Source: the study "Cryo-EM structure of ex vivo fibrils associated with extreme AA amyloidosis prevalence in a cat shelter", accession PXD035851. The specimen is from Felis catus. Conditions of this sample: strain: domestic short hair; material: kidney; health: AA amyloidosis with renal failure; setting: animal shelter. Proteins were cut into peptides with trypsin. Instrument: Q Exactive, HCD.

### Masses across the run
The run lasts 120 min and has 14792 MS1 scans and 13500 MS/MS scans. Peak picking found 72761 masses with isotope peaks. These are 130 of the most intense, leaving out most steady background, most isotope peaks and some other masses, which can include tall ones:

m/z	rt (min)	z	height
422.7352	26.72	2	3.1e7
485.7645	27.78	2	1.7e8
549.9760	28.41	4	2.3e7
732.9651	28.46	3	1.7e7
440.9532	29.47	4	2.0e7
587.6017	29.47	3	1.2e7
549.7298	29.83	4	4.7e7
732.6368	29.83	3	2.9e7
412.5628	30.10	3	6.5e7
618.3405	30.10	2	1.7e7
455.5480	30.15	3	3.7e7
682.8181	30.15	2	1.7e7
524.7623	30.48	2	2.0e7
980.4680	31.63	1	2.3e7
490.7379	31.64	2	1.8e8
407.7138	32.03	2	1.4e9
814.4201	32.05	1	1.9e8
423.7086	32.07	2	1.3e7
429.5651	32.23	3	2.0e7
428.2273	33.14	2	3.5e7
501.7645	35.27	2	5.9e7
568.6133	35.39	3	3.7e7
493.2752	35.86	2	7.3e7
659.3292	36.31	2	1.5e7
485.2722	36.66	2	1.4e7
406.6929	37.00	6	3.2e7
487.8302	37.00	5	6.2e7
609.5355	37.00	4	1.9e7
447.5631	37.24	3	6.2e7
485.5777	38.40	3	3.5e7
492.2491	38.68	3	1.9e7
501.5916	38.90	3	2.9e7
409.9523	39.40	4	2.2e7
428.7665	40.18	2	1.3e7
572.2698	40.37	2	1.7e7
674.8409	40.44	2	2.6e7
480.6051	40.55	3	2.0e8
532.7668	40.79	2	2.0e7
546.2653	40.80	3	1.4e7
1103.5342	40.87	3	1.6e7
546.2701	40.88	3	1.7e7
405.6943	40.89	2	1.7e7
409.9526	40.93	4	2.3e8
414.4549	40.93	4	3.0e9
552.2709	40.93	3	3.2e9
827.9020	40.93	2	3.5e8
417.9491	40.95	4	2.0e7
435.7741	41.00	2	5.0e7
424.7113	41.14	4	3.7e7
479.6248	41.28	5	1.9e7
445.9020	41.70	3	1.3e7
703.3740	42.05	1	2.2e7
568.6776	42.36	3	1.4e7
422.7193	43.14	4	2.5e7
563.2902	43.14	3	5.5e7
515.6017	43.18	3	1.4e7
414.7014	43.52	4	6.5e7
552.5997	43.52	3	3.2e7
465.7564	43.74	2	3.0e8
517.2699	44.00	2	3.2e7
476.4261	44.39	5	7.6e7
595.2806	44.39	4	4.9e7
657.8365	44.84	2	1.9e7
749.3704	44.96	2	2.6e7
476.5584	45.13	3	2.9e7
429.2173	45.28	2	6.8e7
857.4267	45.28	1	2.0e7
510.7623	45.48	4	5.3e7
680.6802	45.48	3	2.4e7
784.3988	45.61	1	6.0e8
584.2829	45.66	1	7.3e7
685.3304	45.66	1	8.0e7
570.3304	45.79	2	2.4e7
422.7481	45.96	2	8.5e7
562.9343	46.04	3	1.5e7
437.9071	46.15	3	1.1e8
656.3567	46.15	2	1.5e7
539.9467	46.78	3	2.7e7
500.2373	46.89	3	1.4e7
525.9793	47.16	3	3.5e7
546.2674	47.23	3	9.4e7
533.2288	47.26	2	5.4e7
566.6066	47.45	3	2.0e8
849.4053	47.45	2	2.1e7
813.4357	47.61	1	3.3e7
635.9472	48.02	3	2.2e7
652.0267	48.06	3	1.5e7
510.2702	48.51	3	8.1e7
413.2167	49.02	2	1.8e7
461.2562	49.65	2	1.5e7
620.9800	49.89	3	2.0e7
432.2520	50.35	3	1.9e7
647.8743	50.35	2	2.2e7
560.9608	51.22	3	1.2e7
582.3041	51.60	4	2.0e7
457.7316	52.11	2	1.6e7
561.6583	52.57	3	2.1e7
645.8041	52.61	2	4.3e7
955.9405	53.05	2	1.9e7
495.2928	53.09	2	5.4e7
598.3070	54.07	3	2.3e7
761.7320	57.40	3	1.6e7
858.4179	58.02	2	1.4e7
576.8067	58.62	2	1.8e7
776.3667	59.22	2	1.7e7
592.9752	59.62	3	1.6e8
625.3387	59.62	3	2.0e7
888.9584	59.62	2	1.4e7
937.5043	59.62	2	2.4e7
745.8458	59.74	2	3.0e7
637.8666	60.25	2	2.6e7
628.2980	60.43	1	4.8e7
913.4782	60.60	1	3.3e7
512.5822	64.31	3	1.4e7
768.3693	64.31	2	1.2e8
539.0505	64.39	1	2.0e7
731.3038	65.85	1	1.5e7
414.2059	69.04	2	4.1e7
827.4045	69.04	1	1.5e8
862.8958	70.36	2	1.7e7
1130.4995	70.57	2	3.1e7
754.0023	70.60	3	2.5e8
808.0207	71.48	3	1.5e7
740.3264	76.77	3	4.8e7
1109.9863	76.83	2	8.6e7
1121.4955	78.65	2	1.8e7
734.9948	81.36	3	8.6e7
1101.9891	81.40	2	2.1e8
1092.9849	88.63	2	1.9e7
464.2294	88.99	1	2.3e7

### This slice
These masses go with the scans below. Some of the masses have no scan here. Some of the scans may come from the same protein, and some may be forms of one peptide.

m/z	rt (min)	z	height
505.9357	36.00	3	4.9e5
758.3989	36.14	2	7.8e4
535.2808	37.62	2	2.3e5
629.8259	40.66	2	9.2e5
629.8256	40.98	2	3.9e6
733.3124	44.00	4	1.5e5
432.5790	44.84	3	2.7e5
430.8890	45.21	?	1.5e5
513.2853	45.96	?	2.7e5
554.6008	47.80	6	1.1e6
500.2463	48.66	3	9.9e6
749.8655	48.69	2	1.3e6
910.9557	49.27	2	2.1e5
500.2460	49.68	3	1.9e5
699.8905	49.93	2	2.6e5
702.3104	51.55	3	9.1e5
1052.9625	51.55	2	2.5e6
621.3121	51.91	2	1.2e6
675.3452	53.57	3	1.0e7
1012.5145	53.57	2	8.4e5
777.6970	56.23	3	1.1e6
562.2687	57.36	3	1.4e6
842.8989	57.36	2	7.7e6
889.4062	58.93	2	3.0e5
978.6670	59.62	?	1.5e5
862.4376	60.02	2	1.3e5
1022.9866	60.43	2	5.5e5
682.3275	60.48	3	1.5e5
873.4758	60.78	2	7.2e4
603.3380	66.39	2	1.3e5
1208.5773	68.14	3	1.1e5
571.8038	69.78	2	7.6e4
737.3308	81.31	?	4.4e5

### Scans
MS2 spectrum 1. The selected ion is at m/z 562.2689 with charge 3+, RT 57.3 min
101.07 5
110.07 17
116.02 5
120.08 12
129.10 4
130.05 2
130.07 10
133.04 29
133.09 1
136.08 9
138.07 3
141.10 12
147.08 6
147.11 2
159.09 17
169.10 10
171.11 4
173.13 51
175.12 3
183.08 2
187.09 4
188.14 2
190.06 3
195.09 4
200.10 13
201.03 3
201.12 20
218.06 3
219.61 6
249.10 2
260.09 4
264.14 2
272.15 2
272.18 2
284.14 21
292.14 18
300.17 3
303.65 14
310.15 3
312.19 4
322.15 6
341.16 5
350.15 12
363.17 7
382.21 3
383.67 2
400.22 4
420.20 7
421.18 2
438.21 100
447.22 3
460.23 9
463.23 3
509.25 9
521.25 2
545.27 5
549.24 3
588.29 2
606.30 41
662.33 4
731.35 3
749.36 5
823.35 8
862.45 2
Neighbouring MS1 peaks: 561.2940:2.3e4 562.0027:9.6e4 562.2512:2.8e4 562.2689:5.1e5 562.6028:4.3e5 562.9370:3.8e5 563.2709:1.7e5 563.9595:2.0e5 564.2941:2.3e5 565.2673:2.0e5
Peptide candidates:
- SIAQYWLGC[+57.0215]PAPGHQ [99%]
Source protein: SMB domain-containing protein (VTN, A0ABI8A335)
What each peak is:
- 101.07: imm. Q
- 110.07: imm. H
- 130.05: y1-NH3
- 133.04: imm. C(cam)
- 136.08: imm. Y
- 141.10: int PA-CO
- 147.08: y1
- 159.09: imm. W
- 169.10: int PA
- 171.11: int LG
- 173.13: a2
- 190.06: int GC[+57.0215]-CO
- 195.09: int GH
- 200.10: int AQ
- 201.12: b2
- 218.06: int GC[+57.0215]
- 219.61: y4(2+)
- 284.14: y2
- 292.14: int PGH
- 300.17: int WL
- 303.65: y6(2+)
- 322.15: int YW-CO
- 341.16: y3
- 350.15: int YW
- 363.17: int AQY
- 382.21: b4-H2O
- 383.67: y7(2+)
- 400.22: b4
- 420.20: y4-H2O
- 421.18: y4-NH3
- 438.21: y4
- 460.23: int PAPGH
- 463.23: int YWL
- 509.25: y5
- 545.27: b5-H2O
- 549.24: int AQYW
- 606.30: y6
- 731.35: b6-H2O
- 749.36: b6
- 823.35: y8
- 862.45: b7

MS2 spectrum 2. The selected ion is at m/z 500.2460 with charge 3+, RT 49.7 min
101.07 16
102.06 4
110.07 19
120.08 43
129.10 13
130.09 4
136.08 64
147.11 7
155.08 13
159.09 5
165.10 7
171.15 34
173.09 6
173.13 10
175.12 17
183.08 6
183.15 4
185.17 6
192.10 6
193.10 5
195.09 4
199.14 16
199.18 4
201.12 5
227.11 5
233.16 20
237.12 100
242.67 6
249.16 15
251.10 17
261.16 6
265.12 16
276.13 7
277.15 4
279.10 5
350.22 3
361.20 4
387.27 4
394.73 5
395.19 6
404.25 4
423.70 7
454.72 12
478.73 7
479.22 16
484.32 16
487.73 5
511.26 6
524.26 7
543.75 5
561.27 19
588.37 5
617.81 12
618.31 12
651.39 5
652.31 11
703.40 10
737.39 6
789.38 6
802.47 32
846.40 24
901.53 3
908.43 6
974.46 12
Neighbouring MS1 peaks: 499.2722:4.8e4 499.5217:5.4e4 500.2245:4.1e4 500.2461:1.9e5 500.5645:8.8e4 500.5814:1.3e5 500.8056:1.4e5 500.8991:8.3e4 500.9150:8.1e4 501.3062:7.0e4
Peptide candidates:
- TYLFQGHQYWR [99%]
Source protein: SMB domain-containing protein (VTN, A0ABI8A335)
What each peak is:
- 101.07: imm. Q
- 110.07: imm. H
- 120.08: imm. F
- 136.08: imm. Y
- 159.09: imm. W
- 175.12: y1
- 195.09: int GH
- 233.16: int LF-CO
- 237.12: a2
- 249.16: int YL-CO
- 261.16: int LF
- 265.12: b2
- 276.13: int FQ
- 277.15: int YL
- 361.20: y2
- 395.19: y5(2+)
- 423.70: y6(2+)
- 479.22: y7-NH3(2+)
- 487.73: y7(2+)
- 524.26: y3
- 561.27: y8(2+)
- 617.81: y9(2+)
- 618.31: y9(2+) M+1
- 789.38: y5
- 846.40: y6
- 974.46: y7

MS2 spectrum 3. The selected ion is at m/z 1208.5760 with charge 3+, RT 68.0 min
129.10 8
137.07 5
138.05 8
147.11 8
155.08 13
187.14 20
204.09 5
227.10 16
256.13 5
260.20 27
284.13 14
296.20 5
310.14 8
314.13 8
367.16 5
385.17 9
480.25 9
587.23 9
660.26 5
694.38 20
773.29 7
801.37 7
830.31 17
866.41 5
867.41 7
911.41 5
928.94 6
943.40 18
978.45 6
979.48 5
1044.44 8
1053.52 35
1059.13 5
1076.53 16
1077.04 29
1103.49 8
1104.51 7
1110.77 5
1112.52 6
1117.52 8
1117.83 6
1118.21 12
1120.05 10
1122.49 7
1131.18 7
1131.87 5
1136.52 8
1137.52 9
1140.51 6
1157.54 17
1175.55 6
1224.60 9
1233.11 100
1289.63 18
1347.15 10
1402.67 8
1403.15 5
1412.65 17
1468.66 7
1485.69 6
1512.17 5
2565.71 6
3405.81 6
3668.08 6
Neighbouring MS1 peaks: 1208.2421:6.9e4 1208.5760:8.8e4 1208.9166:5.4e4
Peptide candidates:
- TLGPETSDQDIPESPVVEELC[+57.0215]SGKPFDAFTDLK with an M+2 precursor [90%]
Source protein: SMB domain-containing protein (VTN, A0ABI8A335)
What each peak is:
- 129.10: y1-H2O
- 147.11: y1
- 155.08: int GP
- 187.14: a2
- 227.10: int PE
- 260.20: y2
- 284.13: int GPE
- 314.13: int PES
- 385.17: int GPET
- 480.25: b5-H2O
- 694.38: y6
- 801.37: b8
- 911.41: b9-H2O
- 928.94: y16(2+)
- 1044.44: b10
- 1053.52: y9
- 1076.53: y19(2+)
- 1117.52: y30(3+)
- 1120.05: y20(2+)
- 1140.51: b11-NH3
- 1157.54: b11
- 1175.55: y21-H2O(2+)
- 1224.60: y22-NH3(2+)
- 1233.11: y22(2+)
- 1289.63: y23(2+)
- 1347.15: y24(2+)
- 1402.67: y25-NH3(2+)
- 1468.66: y13-NH3
- 1485.69: y13

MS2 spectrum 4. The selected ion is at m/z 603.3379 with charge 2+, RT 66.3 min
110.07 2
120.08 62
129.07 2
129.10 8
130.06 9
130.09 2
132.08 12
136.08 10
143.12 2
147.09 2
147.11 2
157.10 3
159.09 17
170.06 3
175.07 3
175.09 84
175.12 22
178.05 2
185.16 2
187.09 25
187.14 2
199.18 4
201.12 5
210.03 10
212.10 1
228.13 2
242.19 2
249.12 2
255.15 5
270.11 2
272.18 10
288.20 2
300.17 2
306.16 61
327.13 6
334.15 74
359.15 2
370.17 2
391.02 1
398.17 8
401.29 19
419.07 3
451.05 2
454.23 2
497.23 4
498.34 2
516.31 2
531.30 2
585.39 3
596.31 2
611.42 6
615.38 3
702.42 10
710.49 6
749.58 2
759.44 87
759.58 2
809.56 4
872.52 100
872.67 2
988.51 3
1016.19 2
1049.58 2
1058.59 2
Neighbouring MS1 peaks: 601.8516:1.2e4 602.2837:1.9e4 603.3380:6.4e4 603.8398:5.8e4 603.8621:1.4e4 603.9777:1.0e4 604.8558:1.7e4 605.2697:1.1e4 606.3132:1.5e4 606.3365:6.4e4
Peptide candidates:
- FWIGSVDILR [99%]
Source protein: Protein-glutamine gamma-glutamyltransferase 2 (TGM2, A0ABI7XZM1)
What each peak is:
- 120.08: imm. F
- 159.09: imm. W
- 175.12: y1
- 272.18: int WI-CO
- 288.20: y2
- 300.17: int WI
- 306.16: a2
- 334.15: b2
- 359.15: int GSVD
- 401.29: y3
- 516.31: y4
- 615.38: y5
- 702.42: y6
- 759.44: y7
- 872.52: y8
- 1058.59: y9

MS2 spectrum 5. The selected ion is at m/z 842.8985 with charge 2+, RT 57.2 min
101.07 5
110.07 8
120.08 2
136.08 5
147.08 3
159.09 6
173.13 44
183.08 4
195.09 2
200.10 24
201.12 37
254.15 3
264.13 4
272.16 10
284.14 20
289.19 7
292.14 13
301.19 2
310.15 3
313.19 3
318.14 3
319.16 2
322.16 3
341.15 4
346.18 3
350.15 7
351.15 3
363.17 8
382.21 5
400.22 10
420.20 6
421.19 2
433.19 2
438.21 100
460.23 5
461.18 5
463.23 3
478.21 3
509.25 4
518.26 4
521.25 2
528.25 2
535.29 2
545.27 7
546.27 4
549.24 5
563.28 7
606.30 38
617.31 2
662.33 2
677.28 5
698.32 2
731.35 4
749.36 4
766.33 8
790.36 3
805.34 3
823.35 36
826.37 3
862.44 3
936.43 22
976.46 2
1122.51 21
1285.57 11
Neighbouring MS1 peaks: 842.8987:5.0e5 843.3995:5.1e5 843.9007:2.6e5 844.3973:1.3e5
The same neutral mass as scan 1, at another charge and at about the same time. Recurring here: that scan's b6, b7, y1, y2, y4, y5, y6 and y8.
Peptide candidates:
- SIAQYWLGC[+57.0215]PAPGHQ [99%]
Source protein: SMB domain-containing protein (VTN, A0ABI8A335)
What each peak is:
- 101.07: imm. Q
- 110.07: imm. H
- 136.08: imm. Y
- 147.08: y1
- 159.09: imm. W
- 173.13: a2
- 195.09: int GH
- 200.10: int AQ
- 201.12: b2
- 254.15: b3-H2O
- 272.16: b3
- 284.14: y2
- 292.14: int PGH
- 313.19: int IAQ
- 322.16: int YW-CO
- 350.15: int YW
- 363.17: int AQY
- 382.21: b4-H2O
- 400.22: b4
- 420.20: y4-H2O
- 438.21: y4
- 463.23: int YWL
- 478.21: int QYW
- 509.25: y5
- 535.29: a5
- 545.27: b5-H2O
- 549.24: int AQYW
- 563.28: b5
- 606.30: y6
- 731.35: b6-H2O
- 749.36: b6
- 766.33: y7
- 823.35: y8
- 862.44: b7
- 936.43: y9
- 1122.51: y10
- 1285.57: y11

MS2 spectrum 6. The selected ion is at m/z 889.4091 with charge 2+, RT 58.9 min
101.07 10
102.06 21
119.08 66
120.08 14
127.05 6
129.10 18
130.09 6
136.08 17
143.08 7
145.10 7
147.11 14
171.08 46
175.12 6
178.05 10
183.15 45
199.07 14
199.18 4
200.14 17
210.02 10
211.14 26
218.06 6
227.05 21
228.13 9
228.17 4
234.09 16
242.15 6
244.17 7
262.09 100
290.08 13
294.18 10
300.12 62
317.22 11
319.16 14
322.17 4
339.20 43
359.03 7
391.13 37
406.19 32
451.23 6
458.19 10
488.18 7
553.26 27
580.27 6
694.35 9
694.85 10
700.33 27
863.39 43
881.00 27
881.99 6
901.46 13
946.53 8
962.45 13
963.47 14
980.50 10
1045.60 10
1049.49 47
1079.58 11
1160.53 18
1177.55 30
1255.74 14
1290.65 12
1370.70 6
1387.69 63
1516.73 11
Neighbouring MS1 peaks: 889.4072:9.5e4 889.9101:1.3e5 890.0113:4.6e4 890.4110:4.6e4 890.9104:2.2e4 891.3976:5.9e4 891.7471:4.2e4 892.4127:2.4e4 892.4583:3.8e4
Peptide candidates:
- TC[+57.0215]EPIQSVYFFSGDK [99%]
Source protein: SMB domain-containing protein (VTN, A0ABI8A335)
What each peak is:
- 101.07: imm. Q
- 102.06: imm. E
- 120.08: imm. F
- 129.10: y1-H2O
- 130.09: y1-NH3
- 136.08: imm. Y
- 147.11: y1
- 183.15: int PI-CO
- 211.14: int PI
- 234.09: a2
- 242.15: int IQ
- 262.09: b2
- 290.08: int C[+57.0215]E
- 319.16: y3
- 339.20: int PIQ
- 391.13: b3
- 406.19: y4
- 488.18: b4
- 553.26: y5
- 580.27: y10-H2O(2+)
- 694.35: y12(2+)
- 694.85: y12(2+) M+1
- 700.33: y6
- 863.39: y7
- 962.45: y8
- 1049.49: y9
- 1160.53: y10-NH3
- 1177.55: y10
- 1290.65: y11
- 1387.69: y12
- 1516.73: y13

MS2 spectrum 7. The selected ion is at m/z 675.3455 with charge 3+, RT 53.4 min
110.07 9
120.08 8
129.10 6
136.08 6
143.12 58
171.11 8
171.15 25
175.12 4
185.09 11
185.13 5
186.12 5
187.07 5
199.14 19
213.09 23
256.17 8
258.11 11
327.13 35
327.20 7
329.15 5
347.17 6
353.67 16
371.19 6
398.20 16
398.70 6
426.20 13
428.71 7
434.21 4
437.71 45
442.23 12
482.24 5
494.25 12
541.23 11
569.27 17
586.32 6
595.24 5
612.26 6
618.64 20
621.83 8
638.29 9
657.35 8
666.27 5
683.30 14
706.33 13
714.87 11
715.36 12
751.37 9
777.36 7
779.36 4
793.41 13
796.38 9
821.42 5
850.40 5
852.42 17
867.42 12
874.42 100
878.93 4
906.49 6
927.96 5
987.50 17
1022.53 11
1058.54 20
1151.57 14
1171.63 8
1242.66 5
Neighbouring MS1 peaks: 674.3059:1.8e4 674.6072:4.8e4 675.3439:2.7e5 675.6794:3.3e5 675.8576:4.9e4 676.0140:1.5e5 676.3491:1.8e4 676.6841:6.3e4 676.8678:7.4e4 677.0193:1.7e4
Peptide candidates:
- GIPDNVDAALALPAHSYSGR [99%]
Source protein: SMB domain-containing protein (VTN, A0ABI8A335)
What each peak is:
- 110.07: imm. H
- 136.08: imm. Y
- 143.12: a2
- 171.11: b2
- 175.12: y1
- 185.09: int PD-CO
- 185.13: int AL
- 187.07: int DA
- 213.09: int PD
- 256.17: int AAL
- 258.11: int DAA
- 327.13: int PDN
- 327.20: int AALA
- 329.15: int DNV
- 353.67: y6(2+)
- 371.19: int DAAL
- 426.20: int PDNV
- 428.71: y8-H2O(2+)
- 437.71: y8(2+)
- 482.24: y4
- 494.25: y9(2+)
- 541.23: int PDNVD
- 569.27: y5
- 586.32: y11(2+)
- 612.26: int PDNVDA
- 618.64: y18(3+)
- 621.83: y12(2+)
- 657.35: y13(2+)
- 706.33: y6
- 714.87: y14(2+)
- 715.36: y14(2+) M+1
- 777.36: y7
- 821.42: y16(2+)
- 874.42: y8
- 878.93: y17(2+)
- 987.50: y9
- 1058.54: y10
- 1171.63: y11
- 1242.66: y12

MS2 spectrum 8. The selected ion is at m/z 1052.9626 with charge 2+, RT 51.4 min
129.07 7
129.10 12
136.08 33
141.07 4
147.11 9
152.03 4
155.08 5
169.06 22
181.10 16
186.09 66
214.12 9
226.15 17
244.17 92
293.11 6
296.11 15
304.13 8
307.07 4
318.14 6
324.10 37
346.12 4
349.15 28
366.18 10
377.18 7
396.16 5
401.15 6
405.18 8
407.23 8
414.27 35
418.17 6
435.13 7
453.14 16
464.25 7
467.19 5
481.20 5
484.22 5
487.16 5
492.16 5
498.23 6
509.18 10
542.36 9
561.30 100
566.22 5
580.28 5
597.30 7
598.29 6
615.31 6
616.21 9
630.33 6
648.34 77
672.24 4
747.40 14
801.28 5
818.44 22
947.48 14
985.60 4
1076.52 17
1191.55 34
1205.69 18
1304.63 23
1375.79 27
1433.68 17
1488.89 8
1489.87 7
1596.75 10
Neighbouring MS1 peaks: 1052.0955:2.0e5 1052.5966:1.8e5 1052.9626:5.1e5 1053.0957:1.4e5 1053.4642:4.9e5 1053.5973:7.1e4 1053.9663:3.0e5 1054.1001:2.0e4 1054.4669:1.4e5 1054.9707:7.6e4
Peptide candidates:
- GQYC[+57.0215]YELDEEAVSPGYPK [99%]
Source protein: SMB domain-containing protein (VTN, A0ABI8A335)
What each peak is:
- 129.10: y1-H2O
- 136.08: imm. Y
- 147.11: y1
- 155.08: int PG
- 169.06: b2-NH3
- 186.09: b2
- 226.15: y2-H2O
- 244.17: y2
- 293.11: int YE
- 296.11: int YC[+57.0215]-CO
- 318.14: int PGY
- 324.10: int YC[+57.0215]
- 349.15: b3
- 405.18: int SPGY
- 407.23: y3
- 435.13: int C[+57.0215]YE-H2O
- 453.14: int C[+57.0215]YE
- 464.25: y4
- 492.16: b4-NH3
- 509.18: b4
- 561.30: y5
- 566.22: int C[+57.0215]YEL
- 616.21: int YC[+57.0215]YE
- 630.33: y6-H2O
- 648.34: y6
- 672.24: b5
- 747.40: y7
- 801.28: b6
- 818.44: y8
- 947.48: y9
- 1076.52: y10
- 1191.55: y11
- 1304.63: y12
- 1433.68: y13
- 1596.75: y14

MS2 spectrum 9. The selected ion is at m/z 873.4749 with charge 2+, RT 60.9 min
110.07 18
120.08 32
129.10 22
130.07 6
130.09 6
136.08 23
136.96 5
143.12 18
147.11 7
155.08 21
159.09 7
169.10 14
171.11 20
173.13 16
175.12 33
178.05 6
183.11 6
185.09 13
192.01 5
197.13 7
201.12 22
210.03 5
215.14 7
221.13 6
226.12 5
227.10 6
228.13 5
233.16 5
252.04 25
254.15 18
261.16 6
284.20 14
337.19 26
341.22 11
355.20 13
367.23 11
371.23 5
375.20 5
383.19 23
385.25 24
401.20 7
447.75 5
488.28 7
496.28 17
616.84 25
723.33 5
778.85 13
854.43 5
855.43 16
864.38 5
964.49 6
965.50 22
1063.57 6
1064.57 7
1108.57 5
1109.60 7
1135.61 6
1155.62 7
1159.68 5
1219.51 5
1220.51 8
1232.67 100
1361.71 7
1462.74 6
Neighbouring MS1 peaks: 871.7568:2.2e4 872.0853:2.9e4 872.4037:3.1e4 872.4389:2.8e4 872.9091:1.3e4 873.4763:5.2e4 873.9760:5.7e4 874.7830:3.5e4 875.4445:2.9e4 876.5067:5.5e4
Peptide candidates:
- GLLTEPAVNSYLLAER [99%]
Source protein: Protein-glutamine gamma-glutamyltransferase 2 (TGM2, A0ABI7XZM1)
What each peak is:
- 136.08: imm. Y
- 143.12: a2
- 169.10: int PA
- 171.11: b2
- 175.12: y1
- 197.13: int LT-H2O
- 215.14: int LT
- 227.10: int EP
- 284.20: b3
- 367.23: b4-H2O
- 375.20: y3
- 488.28: y4
- 496.28: b5-H2O
- 616.84: y11(2+)
- 965.50: y8
- 1064.57: y9
- 1135.61: y10
- 1232.67: y11
- 1361.71: y12
- 1462.74: y13

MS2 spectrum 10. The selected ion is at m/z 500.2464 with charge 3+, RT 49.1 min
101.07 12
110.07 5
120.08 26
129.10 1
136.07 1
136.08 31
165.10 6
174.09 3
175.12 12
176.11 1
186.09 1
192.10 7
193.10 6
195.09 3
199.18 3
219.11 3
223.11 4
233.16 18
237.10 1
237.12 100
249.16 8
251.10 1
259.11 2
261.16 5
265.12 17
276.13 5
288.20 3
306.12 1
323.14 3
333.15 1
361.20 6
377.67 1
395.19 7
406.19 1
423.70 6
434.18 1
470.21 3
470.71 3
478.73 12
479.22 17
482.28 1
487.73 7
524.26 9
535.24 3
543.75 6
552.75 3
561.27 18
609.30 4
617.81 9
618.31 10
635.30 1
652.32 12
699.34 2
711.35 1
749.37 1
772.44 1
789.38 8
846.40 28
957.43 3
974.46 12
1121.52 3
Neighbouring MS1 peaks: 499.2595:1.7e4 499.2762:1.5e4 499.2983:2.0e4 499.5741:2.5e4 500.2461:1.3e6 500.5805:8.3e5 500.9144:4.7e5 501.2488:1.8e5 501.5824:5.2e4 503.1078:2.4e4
The same precursor as scan 2. The peaks in common include scan 2's y5, y5(2+), y6, y6(2+), y7, y7(2+), y8(2+) and y9(2+).
Peptide candidates:
- TYLFQGHQYWR [99%]
Source protein: SMB domain-containing protein (VTN, A0ABI8A335)
What each peak is:
- 101.07: imm. Q
- 110.07: imm. H
- 120.08: imm. F
- 136.08: imm. Y
- 175.12: y1
- 186.09: int QG
- 195.09: int GH
- 233.16: int LF-CO
- 237.12: a2
- 261.16: int LF
- 265.12: b2
- 276.13: int FQ
- 323.14: int QGH
- 333.15: int FQG
- 361.20: y2
- 395.19: y5(2+)
- 423.70: y6(2+)
- 470.21: int FQGH
- 479.22: y7-NH3(2+)
- 487.73: y7(2+)
- 524.26: y3
- 552.75: y8-NH3(2+)
- 561.27: y8(2+)
- 609.30: y9-NH3(2+)
- 617.81: y9(2+)
- 618.31: y9(2+) M+1
- 635.30: y4-NH3
- 652.32: y4
- 699.34: y10(2+)
- 789.38: y5
- 846.40: y6
- 957.43: y7-NH3
- 974.46: y7
- 1121.52: y8

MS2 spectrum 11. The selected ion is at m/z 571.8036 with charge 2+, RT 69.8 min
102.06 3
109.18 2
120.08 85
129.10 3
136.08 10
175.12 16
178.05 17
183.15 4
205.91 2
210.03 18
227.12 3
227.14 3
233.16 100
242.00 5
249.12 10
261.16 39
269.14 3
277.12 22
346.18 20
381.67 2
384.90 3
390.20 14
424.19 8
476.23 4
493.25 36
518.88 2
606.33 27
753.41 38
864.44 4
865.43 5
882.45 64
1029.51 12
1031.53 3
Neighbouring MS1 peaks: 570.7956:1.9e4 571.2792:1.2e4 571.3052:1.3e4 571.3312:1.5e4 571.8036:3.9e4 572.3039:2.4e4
Peptide candidates:
- LFEFLFGNR [99%]
Source protein: SMB domain-containing protein (VTN, A0ABI8A335)
What each peak is:
- 102.06: imm. E
- 120.08: imm. F
- 175.12: y1
- 233.16: a2
- 249.12: int FE-CO
- 261.16: b2
- 277.12: int FE
- 346.18: y3
- 390.20: b3
- 424.19: int FEF
- 476.23: y4-NH3
- 493.25: y4
- 606.33: y5
- 753.41: y6
- 864.44: y7-H2O
- 865.43: y7-H2O M+1
- 882.45: y7
- 1029.51: y8

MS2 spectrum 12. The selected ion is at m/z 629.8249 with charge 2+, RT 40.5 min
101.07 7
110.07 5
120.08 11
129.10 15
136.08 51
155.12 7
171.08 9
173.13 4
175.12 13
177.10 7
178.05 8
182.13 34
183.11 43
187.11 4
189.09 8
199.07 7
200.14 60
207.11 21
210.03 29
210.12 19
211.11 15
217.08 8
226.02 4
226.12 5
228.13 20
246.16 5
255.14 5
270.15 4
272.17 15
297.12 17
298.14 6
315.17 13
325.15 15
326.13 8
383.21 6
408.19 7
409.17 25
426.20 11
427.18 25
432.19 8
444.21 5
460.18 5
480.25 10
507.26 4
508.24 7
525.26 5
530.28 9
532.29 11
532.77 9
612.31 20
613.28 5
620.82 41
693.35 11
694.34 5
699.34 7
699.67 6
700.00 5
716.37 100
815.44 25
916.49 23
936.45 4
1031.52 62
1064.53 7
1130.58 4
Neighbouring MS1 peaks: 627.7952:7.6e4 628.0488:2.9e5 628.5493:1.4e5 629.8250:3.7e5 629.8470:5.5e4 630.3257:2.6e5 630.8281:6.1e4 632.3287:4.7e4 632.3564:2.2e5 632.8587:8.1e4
Peptide candidates:
- QVDTVSPPYPR [99%]
Source protein: SMB domain-containing protein (VTN, A0ABI8A335)
What each peak is:
- 101.07: a1
- 136.08: imm. Y
- 175.12: y1
- 187.11: int VS
- 189.09: int DT-CO
- 199.07: int DT-H2O
- 200.14: a2
- 210.12: b2-H2O
- 211.11: b2-NH3
- 217.08: int DT
- 228.13: b2
- 255.14: y2-NH3
- 272.17: y2
- 315.17: y5(2+)
- 325.15: b3-H2O
- 326.13: b3-NH3
- 426.20: b4-H2O
- 427.18: b4-NH3
- 444.21: b4
- 507.26: y9-H2O(2+)
- 525.26: b5-H2O
- 532.29: y4
- 612.31: y5-NH3
- 613.28: b6-NH3
- 620.82: precursor-H2O(2+)
- 699.34: y6-NH3
- 716.37: y6
- 815.44: y7
- 916.49: y8
- 1031.52: y9
- 1130.58: y10

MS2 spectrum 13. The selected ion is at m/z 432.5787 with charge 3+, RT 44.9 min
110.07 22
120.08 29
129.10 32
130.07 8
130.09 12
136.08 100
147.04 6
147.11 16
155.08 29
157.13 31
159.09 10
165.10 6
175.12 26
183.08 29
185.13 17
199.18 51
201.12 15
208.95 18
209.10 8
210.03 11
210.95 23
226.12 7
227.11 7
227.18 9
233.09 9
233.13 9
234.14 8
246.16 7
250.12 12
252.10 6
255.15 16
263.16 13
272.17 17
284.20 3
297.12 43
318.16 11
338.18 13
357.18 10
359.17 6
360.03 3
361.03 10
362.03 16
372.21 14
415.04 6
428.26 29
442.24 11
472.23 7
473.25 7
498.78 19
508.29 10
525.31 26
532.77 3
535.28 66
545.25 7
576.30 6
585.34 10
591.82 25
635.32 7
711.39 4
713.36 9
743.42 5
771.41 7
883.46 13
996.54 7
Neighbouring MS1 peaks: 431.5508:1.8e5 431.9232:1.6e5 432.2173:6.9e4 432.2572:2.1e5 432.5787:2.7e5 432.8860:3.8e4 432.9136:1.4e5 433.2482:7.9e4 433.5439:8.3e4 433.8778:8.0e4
Peptide candidates:
- LISRDWPGVPR [99%]
Source protein: SMB domain-containing protein (VTN, A0ABI8A335)
What each peak is:
- 159.09: imm. W
- 175.12: y1
- 199.18: a2
- 227.18: b2
- 255.15: y2-NH3
- 263.16: y5(2+)
- 272.17: y2
- 359.17: int SRD
- 428.26: y4
- 508.29: y5-NH3
- 525.31: y5
- 535.28: y9(2+)
- 545.25: int SRDW
- 585.34: b5
- 591.82: y10(2+)
- 711.39: y6
- 743.42: a6
- 771.41: b6
Probably co-isolated: LAILGIHNEVSK [z=3] - y1 147.11, b2 185.13, y2 234.14, y5 576.30, y6 713.36, y8 883.46, y9 996.54

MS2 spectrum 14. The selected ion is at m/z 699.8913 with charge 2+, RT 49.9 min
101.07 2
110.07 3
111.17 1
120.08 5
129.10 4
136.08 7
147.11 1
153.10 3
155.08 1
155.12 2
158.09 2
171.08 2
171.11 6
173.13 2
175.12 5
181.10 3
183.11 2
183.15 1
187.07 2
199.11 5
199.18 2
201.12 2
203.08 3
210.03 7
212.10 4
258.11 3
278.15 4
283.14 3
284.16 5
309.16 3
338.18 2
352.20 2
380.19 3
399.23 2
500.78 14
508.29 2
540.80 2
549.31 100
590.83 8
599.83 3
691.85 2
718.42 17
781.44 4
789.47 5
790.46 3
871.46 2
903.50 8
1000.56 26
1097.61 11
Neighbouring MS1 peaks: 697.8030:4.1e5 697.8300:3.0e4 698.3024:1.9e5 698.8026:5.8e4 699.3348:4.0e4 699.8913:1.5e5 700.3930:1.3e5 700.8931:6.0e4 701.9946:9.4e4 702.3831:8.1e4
Peptide candidates:
- LSTPPNAPIGLYR [99%]
Source protein: Protein-glutamine gamma-glutamyltransferase 2 (TGM2, A0ABI7XZM1)
What each peak is:
- 136.08: imm. Y
- 158.09: y1-NH3
- 171.11: int IG
- 173.13: a2
- 175.12: y1
- 181.10: int TP-H2O
- 183.11: b2-H2O
- 199.11: int TP
- 201.12: b2
- 212.10: int PN
- 283.14: int PNA
- 284.16: b3-H2O
- 309.16: int PPN
- 338.18: y2
- 380.19: int PPNA
- 399.23: b4
- 500.78: y9(2+)
- 508.29: y4
- 540.80: y10-NH3(2+)
- 549.31: y10(2+)
- 590.83: y11-H2O(2+)
- 718.42: y6
- 789.47: y7
- 903.50: y8
- 1000.56: y9
- 1097.61: y10

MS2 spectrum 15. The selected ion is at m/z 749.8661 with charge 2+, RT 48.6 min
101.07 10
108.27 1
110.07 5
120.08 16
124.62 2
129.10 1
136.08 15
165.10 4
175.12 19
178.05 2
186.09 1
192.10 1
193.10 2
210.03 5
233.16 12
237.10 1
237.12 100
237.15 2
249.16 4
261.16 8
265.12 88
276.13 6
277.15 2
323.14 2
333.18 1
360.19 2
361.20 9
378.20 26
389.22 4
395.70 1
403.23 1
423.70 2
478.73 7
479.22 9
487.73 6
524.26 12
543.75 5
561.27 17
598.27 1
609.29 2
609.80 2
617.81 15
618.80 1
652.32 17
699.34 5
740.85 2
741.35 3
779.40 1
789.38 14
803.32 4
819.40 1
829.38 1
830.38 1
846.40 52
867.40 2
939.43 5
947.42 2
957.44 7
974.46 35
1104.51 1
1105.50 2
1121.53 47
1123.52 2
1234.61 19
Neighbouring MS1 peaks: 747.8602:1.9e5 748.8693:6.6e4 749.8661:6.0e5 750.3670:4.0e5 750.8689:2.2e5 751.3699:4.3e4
The same neutral mass as scan 10, in a different charge state and at about the same time. The peaks in common include that scan's y6, y6(2+), y7, y7(2+), y8, y8(2+), y9(2+) and y10(2+).
Peptide candidates:
- TYLFQGHQYWR [99%]
Source protein: SMB domain-containing protein (VTN, A0ABI8A335)
What each peak is:
- 101.07: imm. Q
- 110.07: imm. H
- 120.08: imm. F
- 136.08: imm. Y
- 175.12: y1
- 186.09: int QG
- 233.16: int LF-CO
- 237.12: a2
- 249.16: int YL-CO
- 261.16: int LF
- 265.12: b2
- 276.13: int FQ
- 277.15: int YL
- 323.14: int QGH
- 360.19: b3-H2O
- 361.20: y2
- 378.20: b3
- 389.22: int LFQ
- 423.70: y6(2+)
- 479.22: y7-NH3(2+)
- 487.73: y7(2+)
- 524.26: y3
- 561.27: y8(2+)
- 609.29: y9-NH3(2+)
- 609.80: y9-NH3(2+) M+1
- 617.81: y9(2+)
- 652.32: y4
- 699.34: y10(2+)
- 740.85: precursor-H2O(2+)
- 741.35: precursor-NH3(2+)
- 789.38: y5
- 829.38: y6-NH3
- 830.38: b7-NH3
- 846.40: y6
- 957.44: y7-NH3
- 974.46: y7
- 1104.51: y8-NH3
- 1121.53: y8
- 1234.61: y9

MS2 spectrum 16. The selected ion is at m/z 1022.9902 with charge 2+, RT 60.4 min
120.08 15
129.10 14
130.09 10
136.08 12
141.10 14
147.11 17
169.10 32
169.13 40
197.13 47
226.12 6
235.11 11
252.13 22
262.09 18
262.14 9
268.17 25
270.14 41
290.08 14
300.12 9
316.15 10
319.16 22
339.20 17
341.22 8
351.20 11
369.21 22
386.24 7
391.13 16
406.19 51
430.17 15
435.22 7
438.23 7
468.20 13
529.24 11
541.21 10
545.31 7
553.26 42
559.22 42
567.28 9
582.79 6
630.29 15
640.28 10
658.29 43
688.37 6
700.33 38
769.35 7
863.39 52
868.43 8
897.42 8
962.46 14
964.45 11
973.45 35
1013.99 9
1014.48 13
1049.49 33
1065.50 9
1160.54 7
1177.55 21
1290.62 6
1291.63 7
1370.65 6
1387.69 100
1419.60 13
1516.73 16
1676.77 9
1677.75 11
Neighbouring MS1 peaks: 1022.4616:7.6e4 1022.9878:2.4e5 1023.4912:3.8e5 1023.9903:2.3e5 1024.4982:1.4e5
Against scan 6, this peptide measures about 267.16 Da heavier. Shared peaks include scan 6's y5, y6, y7, y8, y9, y10, y12 and y13. Shifted by that mass: scan 6's b2 to 529.24 (b5 here), b3 to 658.29 (b6 here).
Peptide candidates:
- VPATC[+57.0215]EPIQSVYFFSGDK [99%]
Source protein: SMB domain-containing protein (VTN, A0ABI8A335)
What each peak is:
- 120.08: imm. F
- 129.10: y1-H2O
- 130.09: y1-NH3
- 136.08: imm. Y
- 141.10: int PA-CO
- 147.11: y1
- 169.10: int PA
- 169.13: a2
- 197.13: b2
- 235.11: int FS
- 252.13: int PAT-H2O
- 262.09: int TC[+57.0215]
- 262.14: y2
- 268.17: b3
- 270.14: int PAT
- 290.08: int C[+57.0215]E
- 319.16: y3
- 339.20: int PIQ
- 341.22: a4
- 351.20: b4-H2O
- 369.21: b4
- 391.13: int TC[+57.0215]E
- 406.19: y4
- 430.17: int PATC[+57.0215]
- 529.24: b5
- 553.26: y5
- 559.22: int PATC[+57.0215]E
- 630.29: a6
- 640.28: b6-H2O
- 658.29: b6
- 688.37: int PIQSVY
- 700.33: y6
- 863.39: y7
- 868.43: b8
- 962.46: y8
- 964.45: y17-H2O(2+)
- 973.45: y17(2+)
- 1013.99: precursor-H2O(2+)
- 1014.48: precursor-NH3(2+)
- 1049.49: y9
- 1065.50: b10-H2O
- 1177.55: y10
- 1370.65: y12-NH3
- 1387.69: y12
- 1516.73: y13
- 1676.77: y14

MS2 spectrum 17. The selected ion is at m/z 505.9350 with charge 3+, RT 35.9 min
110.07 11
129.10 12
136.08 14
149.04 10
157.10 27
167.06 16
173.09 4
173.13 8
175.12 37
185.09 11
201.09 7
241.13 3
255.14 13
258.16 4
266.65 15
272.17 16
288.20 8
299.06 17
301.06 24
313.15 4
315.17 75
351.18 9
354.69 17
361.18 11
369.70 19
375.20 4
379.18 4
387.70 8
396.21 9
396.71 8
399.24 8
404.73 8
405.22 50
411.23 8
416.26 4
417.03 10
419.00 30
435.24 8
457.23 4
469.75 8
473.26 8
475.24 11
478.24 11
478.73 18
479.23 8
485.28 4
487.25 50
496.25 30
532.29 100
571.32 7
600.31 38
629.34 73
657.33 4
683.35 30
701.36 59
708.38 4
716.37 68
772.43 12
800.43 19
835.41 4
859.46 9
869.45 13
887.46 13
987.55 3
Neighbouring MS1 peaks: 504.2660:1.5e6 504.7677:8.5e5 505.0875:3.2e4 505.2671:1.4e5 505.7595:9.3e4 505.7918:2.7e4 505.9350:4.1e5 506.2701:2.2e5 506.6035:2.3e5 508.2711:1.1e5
Compared with scan 12, this peptide measures about 257.15 Da heavier. The peaks in common include scan 12's y1, y2, y4, y5(2+) and y6. Shifted by that mass: scan 12's b2 to 485.28 (b4 here), b4 to 701.36 (b6 here).
Peptide candidates:
- TRQVDTVSPPYPR [99%]
Source protein: SMB domain-containing protein (VTN, A0ABI8A335)
What each peak is:
- 136.08: imm. Y
- 157.10: int SP-CO
- 175.12: y1
- 185.09: int SP
- 241.13: b2-NH3
- 255.14: y2-NH3
- 258.16: b2
- 266.65: y4(2+)
- 272.17: y2
- 315.17: y5(2+)
- 351.18: b6(2+)
- 435.24: y3
- 485.28: b4
- 532.29: y4
- 600.31: b5
- 629.34: y5
- 683.35: b6-H2O
- 701.36: b6
- 716.37: y6
- 772.43: a7
- 800.43: b7
- 859.46: a8
- 869.45: b8-H2O
- 887.46: b8

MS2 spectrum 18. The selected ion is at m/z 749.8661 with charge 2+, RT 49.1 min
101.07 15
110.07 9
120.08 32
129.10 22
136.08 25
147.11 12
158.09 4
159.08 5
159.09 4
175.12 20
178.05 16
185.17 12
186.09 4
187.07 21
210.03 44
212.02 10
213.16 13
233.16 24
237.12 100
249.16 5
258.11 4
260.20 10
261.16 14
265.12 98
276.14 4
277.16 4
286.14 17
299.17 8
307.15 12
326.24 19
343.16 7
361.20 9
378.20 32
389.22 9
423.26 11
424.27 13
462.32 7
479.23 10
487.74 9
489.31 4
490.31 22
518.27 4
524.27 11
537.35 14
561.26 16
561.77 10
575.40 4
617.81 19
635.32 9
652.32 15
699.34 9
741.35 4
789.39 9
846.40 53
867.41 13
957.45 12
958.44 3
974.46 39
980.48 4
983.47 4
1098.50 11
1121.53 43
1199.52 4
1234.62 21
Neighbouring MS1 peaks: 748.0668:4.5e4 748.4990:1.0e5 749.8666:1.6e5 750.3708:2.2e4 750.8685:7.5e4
Same precursor as scan 15. Recurring here: that scan's y6, y7, y7(2+), y8, y8(2+), y9, y9(2+) and y10(2+).
Peptide candidates:
- TYLFQGHQYWR [99%]
Source protein: SMB domain-containing protein (VTN, A0ABI8A335)
What each peak is:
- 101.07: imm. Q
- 110.07: imm. H
- 120.08: imm. F
- 136.08: imm. Y
- 158.09: y1-NH3
- 159.09: imm. W
- 175.12: y1
- 186.09: int QG
- 233.16: int LF-CO
- 237.12: a2
- 249.16: int YL-CO
- 261.16: int LF
- 265.12: b2
- 276.14: int FQ
- 277.16: int YL
- 361.20: y2
- 378.20: b3
- 389.22: int LFQ
- 479.23: b8-H2O(2+)
- 487.74: y7(2+)
- 524.27: y3
- 561.26: y8(2+)
- 617.81: y9(2+)
- 635.32: b5-H2O
- 652.32: y4
- 699.34: y10(2+)
- 741.35: precursor-NH3(2+)
- 789.39: y5
- 846.40: y6
- 957.45: b8-H2O
- 958.44: b8-NH3
- 974.46: y7
- 1121.53: y8
- 1234.62: y9

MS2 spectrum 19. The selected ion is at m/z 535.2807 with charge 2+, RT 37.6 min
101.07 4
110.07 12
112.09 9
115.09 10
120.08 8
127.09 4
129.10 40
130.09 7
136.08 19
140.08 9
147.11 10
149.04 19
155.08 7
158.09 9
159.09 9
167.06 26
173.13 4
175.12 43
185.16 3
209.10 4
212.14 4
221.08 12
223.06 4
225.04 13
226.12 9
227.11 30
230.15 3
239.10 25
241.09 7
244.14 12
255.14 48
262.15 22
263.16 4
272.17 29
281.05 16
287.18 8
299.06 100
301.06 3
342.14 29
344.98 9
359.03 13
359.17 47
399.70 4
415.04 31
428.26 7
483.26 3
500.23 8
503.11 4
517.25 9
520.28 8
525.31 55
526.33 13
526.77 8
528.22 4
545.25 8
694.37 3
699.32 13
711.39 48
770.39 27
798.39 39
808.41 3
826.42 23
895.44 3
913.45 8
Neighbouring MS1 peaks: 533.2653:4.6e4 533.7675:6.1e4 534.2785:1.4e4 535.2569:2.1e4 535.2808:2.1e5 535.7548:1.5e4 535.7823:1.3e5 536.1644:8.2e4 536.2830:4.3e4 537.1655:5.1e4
Relative to scan 13, the neutral mass is about 226.17 Da lighter. Recurring here: that scan's y1, y2, y4, y5, y5(2+) and y6. Moved by the same mass: scan 13's b5 to 359.17 (b3 here), b6 to 545.25 (b4 here).
Peptide candidates:
- SRDWPGVPR [99%]
Source protein: SMB domain-containing protein (VTN, A0ABI8A335)
What each peak is:
- 112.09: imm. R-NH3
- 127.09: int PG-CO
- 155.08: int PG
- 158.09: y1-NH3
- 159.09: imm. W
- 175.12: y1
- 227.11: b2-NH3
- 244.14: b2
- 255.14: y2-NH3
- 263.16: y5(2+)
- 272.17: y2
- 342.14: b3-NH3
- 359.17: b3
- 399.70: b7(2+)
- 428.26: y4
- 483.26: y8-NH3(2+)
- 525.31: y5
- 526.77: precursor-NH3(2+)
- 528.22: b4-NH3
- 545.25: b4
- 694.37: y6-NH3
- 699.32: b6
- 711.39: y6
- 770.39: a7
- 798.39: b7
- 808.41: y7-H2O
- 826.42: y7
- 895.44: b8

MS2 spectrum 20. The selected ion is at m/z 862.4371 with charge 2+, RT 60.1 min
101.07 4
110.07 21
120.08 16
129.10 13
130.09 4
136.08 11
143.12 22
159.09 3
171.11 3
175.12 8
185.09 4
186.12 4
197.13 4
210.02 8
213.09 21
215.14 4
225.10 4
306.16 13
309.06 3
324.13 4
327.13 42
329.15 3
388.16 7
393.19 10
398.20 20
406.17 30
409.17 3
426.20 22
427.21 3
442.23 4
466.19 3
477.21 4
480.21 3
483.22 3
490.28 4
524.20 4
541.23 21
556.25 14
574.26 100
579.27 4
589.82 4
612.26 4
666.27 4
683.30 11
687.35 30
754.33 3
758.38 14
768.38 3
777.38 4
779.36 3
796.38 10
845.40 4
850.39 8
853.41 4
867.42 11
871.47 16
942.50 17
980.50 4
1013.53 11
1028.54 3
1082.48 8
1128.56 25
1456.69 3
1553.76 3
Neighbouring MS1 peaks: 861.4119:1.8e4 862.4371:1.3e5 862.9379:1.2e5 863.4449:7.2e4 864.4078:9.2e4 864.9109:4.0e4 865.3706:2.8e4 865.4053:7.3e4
Relative to scan 7, this peptide measures about 300.16 Da lighter. Shared peaks include that scan's b2. Shifted by that mass: scan 7's y6 to 406.17 (y3 here), y7 to 477.21 (y4 here), y8 to 574.26 (y5 here), y9 to 687.35 (y6 here), y10 to 758.38 (y7 here).
Peptide candidates:
- GIPDNVDAALALPAHSY [99%]
Source protein: SMB domain-containing protein (VTN, A0ABI8A335)
What each peak is:
- 110.07: imm. H
- 136.08: imm. Y
- 143.12: a2
- 171.11: b2
- 185.09: int PD-CO
- 213.09: int PD
- 225.10: int HS
- 306.16: int PAH
- 327.13: int PDN
- 329.15: int DNV
- 388.16: y3-H2O
- 393.19: int PAHS
- 406.17: y3
- 426.20: int PDNV
- 477.21: y4
- 480.21: b5-NH3
- 541.23: int PDNVD
- 556.25: y5-H2O
- 574.26: y5
- 579.27: b6-NH3
- 612.26: int PDNVDA
- 687.35: y6
- 758.38: y7
- 768.38: y15-H2O(2+)
- 777.38: y15(2+)
- 871.47: y8
- 942.50: y9
- 1013.53: y10
- 1128.56: y11
- 1456.69: y14
- 1553.76: y15

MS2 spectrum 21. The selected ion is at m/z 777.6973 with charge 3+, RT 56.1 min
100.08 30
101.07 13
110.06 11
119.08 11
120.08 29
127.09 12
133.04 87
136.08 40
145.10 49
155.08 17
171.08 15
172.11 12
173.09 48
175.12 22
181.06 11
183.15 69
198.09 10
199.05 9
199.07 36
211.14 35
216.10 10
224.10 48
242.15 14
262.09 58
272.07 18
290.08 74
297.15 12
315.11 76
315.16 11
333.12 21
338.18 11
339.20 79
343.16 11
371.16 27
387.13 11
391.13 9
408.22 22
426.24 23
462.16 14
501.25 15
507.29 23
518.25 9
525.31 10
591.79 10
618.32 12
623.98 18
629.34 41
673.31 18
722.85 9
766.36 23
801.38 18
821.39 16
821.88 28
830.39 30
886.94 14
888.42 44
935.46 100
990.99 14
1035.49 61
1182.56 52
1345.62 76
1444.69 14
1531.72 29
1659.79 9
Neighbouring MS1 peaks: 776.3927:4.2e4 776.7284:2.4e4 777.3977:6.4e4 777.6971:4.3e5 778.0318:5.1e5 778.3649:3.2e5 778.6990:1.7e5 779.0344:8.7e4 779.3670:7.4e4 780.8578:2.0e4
Peptide candidates:
- ATC[+57.0215]EPIQSVYFFSGDKYYR [99%]
Source protein: SMB domain-containing protein (VTN, A0ABI8A335)
What each peak is:
- 101.07: imm. Q
- 120.08: imm. F
- 133.04: imm. C(cam)
- 136.08: imm. Y
- 145.10: a2
- 155.08: b2-H2O
- 173.09: b2
- 175.12: y1
- 183.15: int PI-CO
- 198.09: int QS-H2O
- 211.14: int PI
- 216.10: int QS
- 242.15: int IQ
- 262.09: int TC[+57.0215]
- 272.07: int C[+57.0215]E-H2O
- 290.08: int C[+57.0215]E
- 297.15: int QSV-H2O
- 315.11: b3-H2O
- 315.16: int QSV
- 333.12: b3
- 338.18: y2
- 339.20: int PIQ
- 387.13: int C[+57.0215]EP
- 391.13: int TC[+57.0215]E
- 426.24: int PIQS
- 462.16: b4
- 501.25: y3
- 518.25: y8(2+)
- 525.31: int PIQSV
- 591.79: y9(2+)
- 629.34: y4
- 673.31: y10(2+)
- 722.85: y11(2+)
- 766.36: y12(2+)
- 801.38: y6
- 821.39: y13-H2O(2+)
- 821.88: y13-NH3(2+)
- 830.39: y13(2+)
- 886.94: y14(2+)
- 888.42: y7
- 935.46: y15(2+)
- 990.99: y16-H2O(2+)
- 1035.49: y8
- 1182.56: y9
- 1345.62: y10
- 1444.69: y11
- 1531.72: y12
- 1659.79: y13

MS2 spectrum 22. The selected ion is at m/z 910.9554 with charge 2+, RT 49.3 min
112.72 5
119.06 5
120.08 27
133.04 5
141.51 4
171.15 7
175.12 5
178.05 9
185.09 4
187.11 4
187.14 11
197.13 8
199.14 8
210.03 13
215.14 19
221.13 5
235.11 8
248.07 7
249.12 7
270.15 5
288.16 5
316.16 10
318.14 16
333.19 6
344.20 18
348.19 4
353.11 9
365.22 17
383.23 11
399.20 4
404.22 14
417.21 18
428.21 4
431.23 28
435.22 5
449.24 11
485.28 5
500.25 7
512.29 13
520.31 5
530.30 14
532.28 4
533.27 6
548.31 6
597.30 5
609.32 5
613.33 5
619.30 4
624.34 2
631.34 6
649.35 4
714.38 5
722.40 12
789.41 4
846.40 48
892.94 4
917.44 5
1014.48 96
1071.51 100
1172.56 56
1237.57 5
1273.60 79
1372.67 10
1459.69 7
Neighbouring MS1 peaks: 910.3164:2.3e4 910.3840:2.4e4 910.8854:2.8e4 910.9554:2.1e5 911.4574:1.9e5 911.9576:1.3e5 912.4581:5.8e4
Peptide candidates:
- LTFSVTTGPAPSEEAGTR [99%]
Source protein: Protein-glutamine gamma-glutamyltransferase 2 (TGM2, A0ABI7XZM1)
What each peak is:
- 120.08: imm. F
- 175.12: y1
- 185.09: int PS
- 187.11: int SV
- 187.14: a2
- 197.13: b2-H2O
- 215.14: b2
- 221.13: int TF-CO
- 235.11: int FS
- 249.12: int TF
- 270.15: int SVT-H2O
- 288.16: int SVT
- 316.16: y3-NH3
- 333.19: y3
- 344.20: b3-H2O
- 404.22: y4
- 431.23: b4-H2O
- 435.22: int TFSV
- 449.24: b4
- 520.31: a5
- 530.30: b5-H2O
- 533.27: y5
- 548.31: b5
- 631.34: b6-H2O
- 649.35: b6
- 789.41: b8-H2O
- 846.40: y8
- 917.44: y9
- 1014.48: y10
- 1071.51: y11
- 1172.56: y12
- 1273.60: y13
- 1372.67: y14

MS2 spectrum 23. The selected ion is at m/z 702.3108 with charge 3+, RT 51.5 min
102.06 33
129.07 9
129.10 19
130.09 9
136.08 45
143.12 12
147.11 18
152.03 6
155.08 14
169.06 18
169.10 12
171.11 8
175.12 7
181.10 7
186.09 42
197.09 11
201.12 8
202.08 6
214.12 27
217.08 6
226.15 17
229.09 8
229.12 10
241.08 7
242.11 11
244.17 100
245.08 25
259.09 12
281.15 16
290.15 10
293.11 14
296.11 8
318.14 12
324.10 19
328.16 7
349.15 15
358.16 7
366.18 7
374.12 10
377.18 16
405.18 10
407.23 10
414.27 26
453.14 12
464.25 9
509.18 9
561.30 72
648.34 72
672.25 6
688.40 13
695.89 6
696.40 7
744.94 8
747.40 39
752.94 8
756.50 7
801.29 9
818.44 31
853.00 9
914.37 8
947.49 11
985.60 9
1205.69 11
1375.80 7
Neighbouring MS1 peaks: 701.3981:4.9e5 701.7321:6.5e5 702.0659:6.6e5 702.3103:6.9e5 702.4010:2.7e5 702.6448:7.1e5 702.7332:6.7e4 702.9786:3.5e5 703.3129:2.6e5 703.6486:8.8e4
Same neutral mass as scan 8, in a different charge state and at about the same time. Recurring here: that scan's y2, y3, y4, y5, y6, y7, y8 and y9.
Peptide candidates:
- GQYC[+57.0215]YELDEEAVSPGYPK [99%]
Source protein: SMB domain-containing protein (VTN, A0ABI8A335)
What each peak is:
- 102.06: imm. E
- 129.10: y1-H2O
- 130.09: y1-NH3
- 136.08: imm. Y
- 143.12: int AV-CO
- 147.11: y1
- 155.08: int PG
- 169.06: b2-NH3
- 171.11: int AV
- 186.09: b2
- 201.12: int LD-CO
- 217.08: int DE-CO
- 226.15: y2-H2O
- 229.12: int LD
- 241.08: int EE-H2O
- 242.11: int SPG
- 244.17: y2
- 245.08: int DE
- 259.09: int EE
- 281.15: y5(2+)
- 293.11: int YE
- 296.11: int YC[+57.0215]-CO
- 318.14: int PGY
- 324.10: int YC[+57.0215]
- 349.15: b3
- 358.16: int ELD
- 374.12: int DEE
- 405.18: int SPGY
- 407.23: y3
- 453.14: int C[+57.0215]YE
- 464.25: y4
- 509.18: b4
- 561.30: y5
- 648.34: y6
- 672.25: b5
- 747.40: y7
- 801.29: b6
- 818.44: y8
- 914.37: b7
- 947.49: y9

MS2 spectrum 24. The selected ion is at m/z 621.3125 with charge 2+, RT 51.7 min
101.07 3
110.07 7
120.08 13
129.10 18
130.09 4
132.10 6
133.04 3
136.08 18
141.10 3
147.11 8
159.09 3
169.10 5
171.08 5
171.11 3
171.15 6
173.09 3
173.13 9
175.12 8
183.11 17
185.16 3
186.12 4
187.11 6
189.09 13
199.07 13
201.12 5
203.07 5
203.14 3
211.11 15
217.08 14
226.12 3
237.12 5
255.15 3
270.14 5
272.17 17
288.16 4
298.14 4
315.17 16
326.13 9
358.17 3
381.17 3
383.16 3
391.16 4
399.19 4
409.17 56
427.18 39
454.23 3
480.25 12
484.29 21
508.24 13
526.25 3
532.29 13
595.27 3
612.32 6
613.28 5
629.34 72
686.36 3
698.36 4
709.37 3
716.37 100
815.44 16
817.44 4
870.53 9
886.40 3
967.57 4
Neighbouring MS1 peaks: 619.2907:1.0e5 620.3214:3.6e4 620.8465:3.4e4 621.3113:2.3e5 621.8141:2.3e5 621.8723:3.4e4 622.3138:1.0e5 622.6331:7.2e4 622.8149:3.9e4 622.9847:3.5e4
Relative to scan 12, this peptide measures about 17.02 Da lighter. Recurring here: scan 12's y1, y2, y4, y5(2+), y6 and y7. Moved by the same mass: that scan's b2 to 211.11, b4 to 427.18.
Peptide candidates:
- [-17.0265]-QVDTVSPPYPR [99%]
Source protein: SMB domain-containing protein (VTN, A0ABI8A335)
What each peak is:
- 101.07: imm. Q
- 136.08: imm. Y
- 169.10: int VS-H2O
- 173.13: int TV-CO
- 175.12: y1
- 183.11: a2
- 187.11: int VS
- 189.09: int DT-CO
- 199.07: int DT-H2O
- 201.12: int TV
- 211.11: b2
- 217.08: int DT
- 255.15: y2-NH3
- 270.14: int TVS-H2O
- 272.17: y2
- 288.16: int TVS
- 298.14: a3
- 315.17: y5(2+)
- 326.13: b3
- 358.17: int PPY
- 399.19: a4
- 409.17: b4-H2O
- 427.18: b4
- 508.24: b5-H2O
- 526.25: b5
- 532.29: y4
- 595.27: b6-H2O
- 613.28: b6
- 629.34: y5
- 698.36: y6-H2O
- 716.37: y6
- 815.44: y7

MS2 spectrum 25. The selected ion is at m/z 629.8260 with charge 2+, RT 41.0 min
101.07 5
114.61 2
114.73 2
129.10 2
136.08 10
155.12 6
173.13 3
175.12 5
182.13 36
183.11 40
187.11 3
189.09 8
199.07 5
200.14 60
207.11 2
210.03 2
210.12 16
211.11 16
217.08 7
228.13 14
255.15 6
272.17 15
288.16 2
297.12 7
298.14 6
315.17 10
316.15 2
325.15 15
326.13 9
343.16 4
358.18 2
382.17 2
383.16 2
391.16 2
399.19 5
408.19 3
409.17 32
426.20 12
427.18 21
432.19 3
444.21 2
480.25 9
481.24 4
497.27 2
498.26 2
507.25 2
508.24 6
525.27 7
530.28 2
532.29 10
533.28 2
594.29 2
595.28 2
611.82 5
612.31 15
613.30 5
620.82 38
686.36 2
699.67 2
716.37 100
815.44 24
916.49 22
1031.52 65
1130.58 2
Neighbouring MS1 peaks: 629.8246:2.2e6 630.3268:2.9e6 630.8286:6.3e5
The same precursor as scan 12. The peaks in common include scan 12's y2, y4, y5(2+), y6, y7, y8, y9 and y10.
Peptide candidates:
- QVDTVSPPYPR [99%]
Source protein: SMB domain-containing protein (VTN, A0ABI8A335)
What each peak is:
- 101.07: a1
- 136.08: imm. Y
- 175.12: y1
- 187.11: int VS
- 189.09: int DT-CO
- 199.07: int DT-H2O
- 200.14: a2
- 210.12: b2-H2O
- 211.11: b2-NH3
- 217.08: int DT
- 228.13: b2
- 255.15: y2-NH3
- 272.17: y2
- 288.16: int TVS
- 298.14: int VDT-H2O
- 315.17: y5(2+)
- 316.15: int VDT
- 325.15: b3-H2O
- 326.13: b3-NH3
- 343.16: b3
- 358.18: int PPY
- 426.20: b4-H2O
- 427.18: b4-NH3
- 444.21: b4
- 507.25: y9-H2O(2+)
- 525.27: b5-H2O
- 532.29: y4
- 620.82: precursor-H2O(2+)
- 716.37: y6
- 815.44: y7
- 916.49: y8
- 1031.52: y9
- 1130.58: y10

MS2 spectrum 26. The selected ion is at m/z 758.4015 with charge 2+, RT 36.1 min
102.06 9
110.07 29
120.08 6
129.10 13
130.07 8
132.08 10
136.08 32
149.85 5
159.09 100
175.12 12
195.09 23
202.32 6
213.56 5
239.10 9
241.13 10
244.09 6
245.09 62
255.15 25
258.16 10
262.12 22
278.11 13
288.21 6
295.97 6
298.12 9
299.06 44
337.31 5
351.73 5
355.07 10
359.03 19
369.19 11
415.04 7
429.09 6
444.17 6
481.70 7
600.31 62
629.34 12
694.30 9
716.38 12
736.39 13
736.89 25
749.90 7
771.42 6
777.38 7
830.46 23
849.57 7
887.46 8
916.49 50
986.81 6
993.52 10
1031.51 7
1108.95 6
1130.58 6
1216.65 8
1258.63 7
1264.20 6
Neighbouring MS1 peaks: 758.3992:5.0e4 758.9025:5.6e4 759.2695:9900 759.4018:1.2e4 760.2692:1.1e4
The same neutral mass as scan 17, at another charge and at about the same time. The peaks in common include scan 17's b2, b5, b8, y1, y5 and y6.
Peptide candidates:
- TRQVDTVSPPYPR [99%]
Source protein: SMB domain-containing protein (VTN, A0ABI8A335)
What each peak is:
- 136.08: imm. Y
- 175.12: y1
- 241.13: b2-NH3
- 255.15: y2-NH3
- 258.16: b2
- 369.19: b3-NH3
- 600.31: b5
- 629.34: y5
- 716.38: y6
- 749.90: precursor-NH3(2+)
- 887.46: b8
- 916.49: y8
- 1031.51: y9
- 1130.58: y10
- 1258.63: y11

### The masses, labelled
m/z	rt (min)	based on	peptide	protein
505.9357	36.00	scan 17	TRQVDTVSPPYPR	VTN
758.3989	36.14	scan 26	TRQVDTVSPPYPR	VTN
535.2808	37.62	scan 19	SRDWPGVPR	VTN
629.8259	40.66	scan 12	QVDTVSPPYPR	VTN
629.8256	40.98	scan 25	QVDTVSPPYPR	VTN
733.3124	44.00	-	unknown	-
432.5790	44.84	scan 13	LISRDWPGVPR	VTN
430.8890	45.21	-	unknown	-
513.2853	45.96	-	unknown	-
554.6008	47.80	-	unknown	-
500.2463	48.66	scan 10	TYLFQGHQYWR	VTN
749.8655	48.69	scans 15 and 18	TYLFQGHQYWR	VTN
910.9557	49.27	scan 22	LTFSVTTGPAPSEEAGTR	TGM2
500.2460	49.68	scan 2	TYLFQGHQYWR	VTN
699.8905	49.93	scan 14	LSTPPNAPIGLYR	TGM2
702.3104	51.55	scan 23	GQYC[+57.0215]YELDEEAVSPGYPK	VTN
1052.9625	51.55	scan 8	GQYC[+57.0215]YELDEEAVSPGYPK	VTN
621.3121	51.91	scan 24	[-17.0265]-QVDTVSPPYPR	VTN
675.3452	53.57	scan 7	GIPDNVDAALALPAHSYSGR	VTN
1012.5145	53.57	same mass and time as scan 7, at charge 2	GIPDNVDAALALPAHSYSGR	VTN
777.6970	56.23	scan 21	ATC[+57.0215]EPIQSVYFFSGDKYYR	VTN
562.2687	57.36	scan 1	SIAQYWLGC[+57.0215]PAPGHQ	VTN
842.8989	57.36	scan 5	SIAQYWLGC[+57.0215]PAPGHQ	VTN
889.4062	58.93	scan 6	TC[+57.0215]EPIQSVYFFSGDK	VTN
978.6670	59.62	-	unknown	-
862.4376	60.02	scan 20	GIPDNVDAALALPAHSY	VTN
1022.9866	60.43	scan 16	VPATC[+57.0215]EPIQSVYFFSGDK	VTN
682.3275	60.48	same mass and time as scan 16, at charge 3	VPATC[+57.0215]EPIQSVYFFSGDK	VTN
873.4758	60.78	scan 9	GLLTEPAVNSYLLAER	TGM2
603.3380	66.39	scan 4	FWIGSVDILR	TGM2
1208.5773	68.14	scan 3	TLGPETSDQDIPESPVVEELC[+57.0215]SGKPFDAFTDLK with an M+2 precursor	VTN
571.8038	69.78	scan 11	LFEFLFGNR	VTN
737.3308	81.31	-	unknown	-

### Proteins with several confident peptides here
- Scans 1, 2, 3, 5, 6, 7, 8, 10, 11, 12, 13, 15, 16, 17, 18, 19, 20, 21, 23, 24, 25 and 26: 14 peptides of SMB domain-containing protein (VTN, A0ABI8A335). These scans cover residues 127-159, 168-185, 210-220, 240-259, 307-315, 325-335, 416-436 and 441-468 of its 468 residues.
- Scans 4, 9, 14 and 22: 4 peptides of Protein-glutamine gamma-glutamyltransferase 2 (TGM2, A0ABI7XZM1). These scans cover residues 160-177, 207-219, 356-365 and 668-683 of its 790 residues.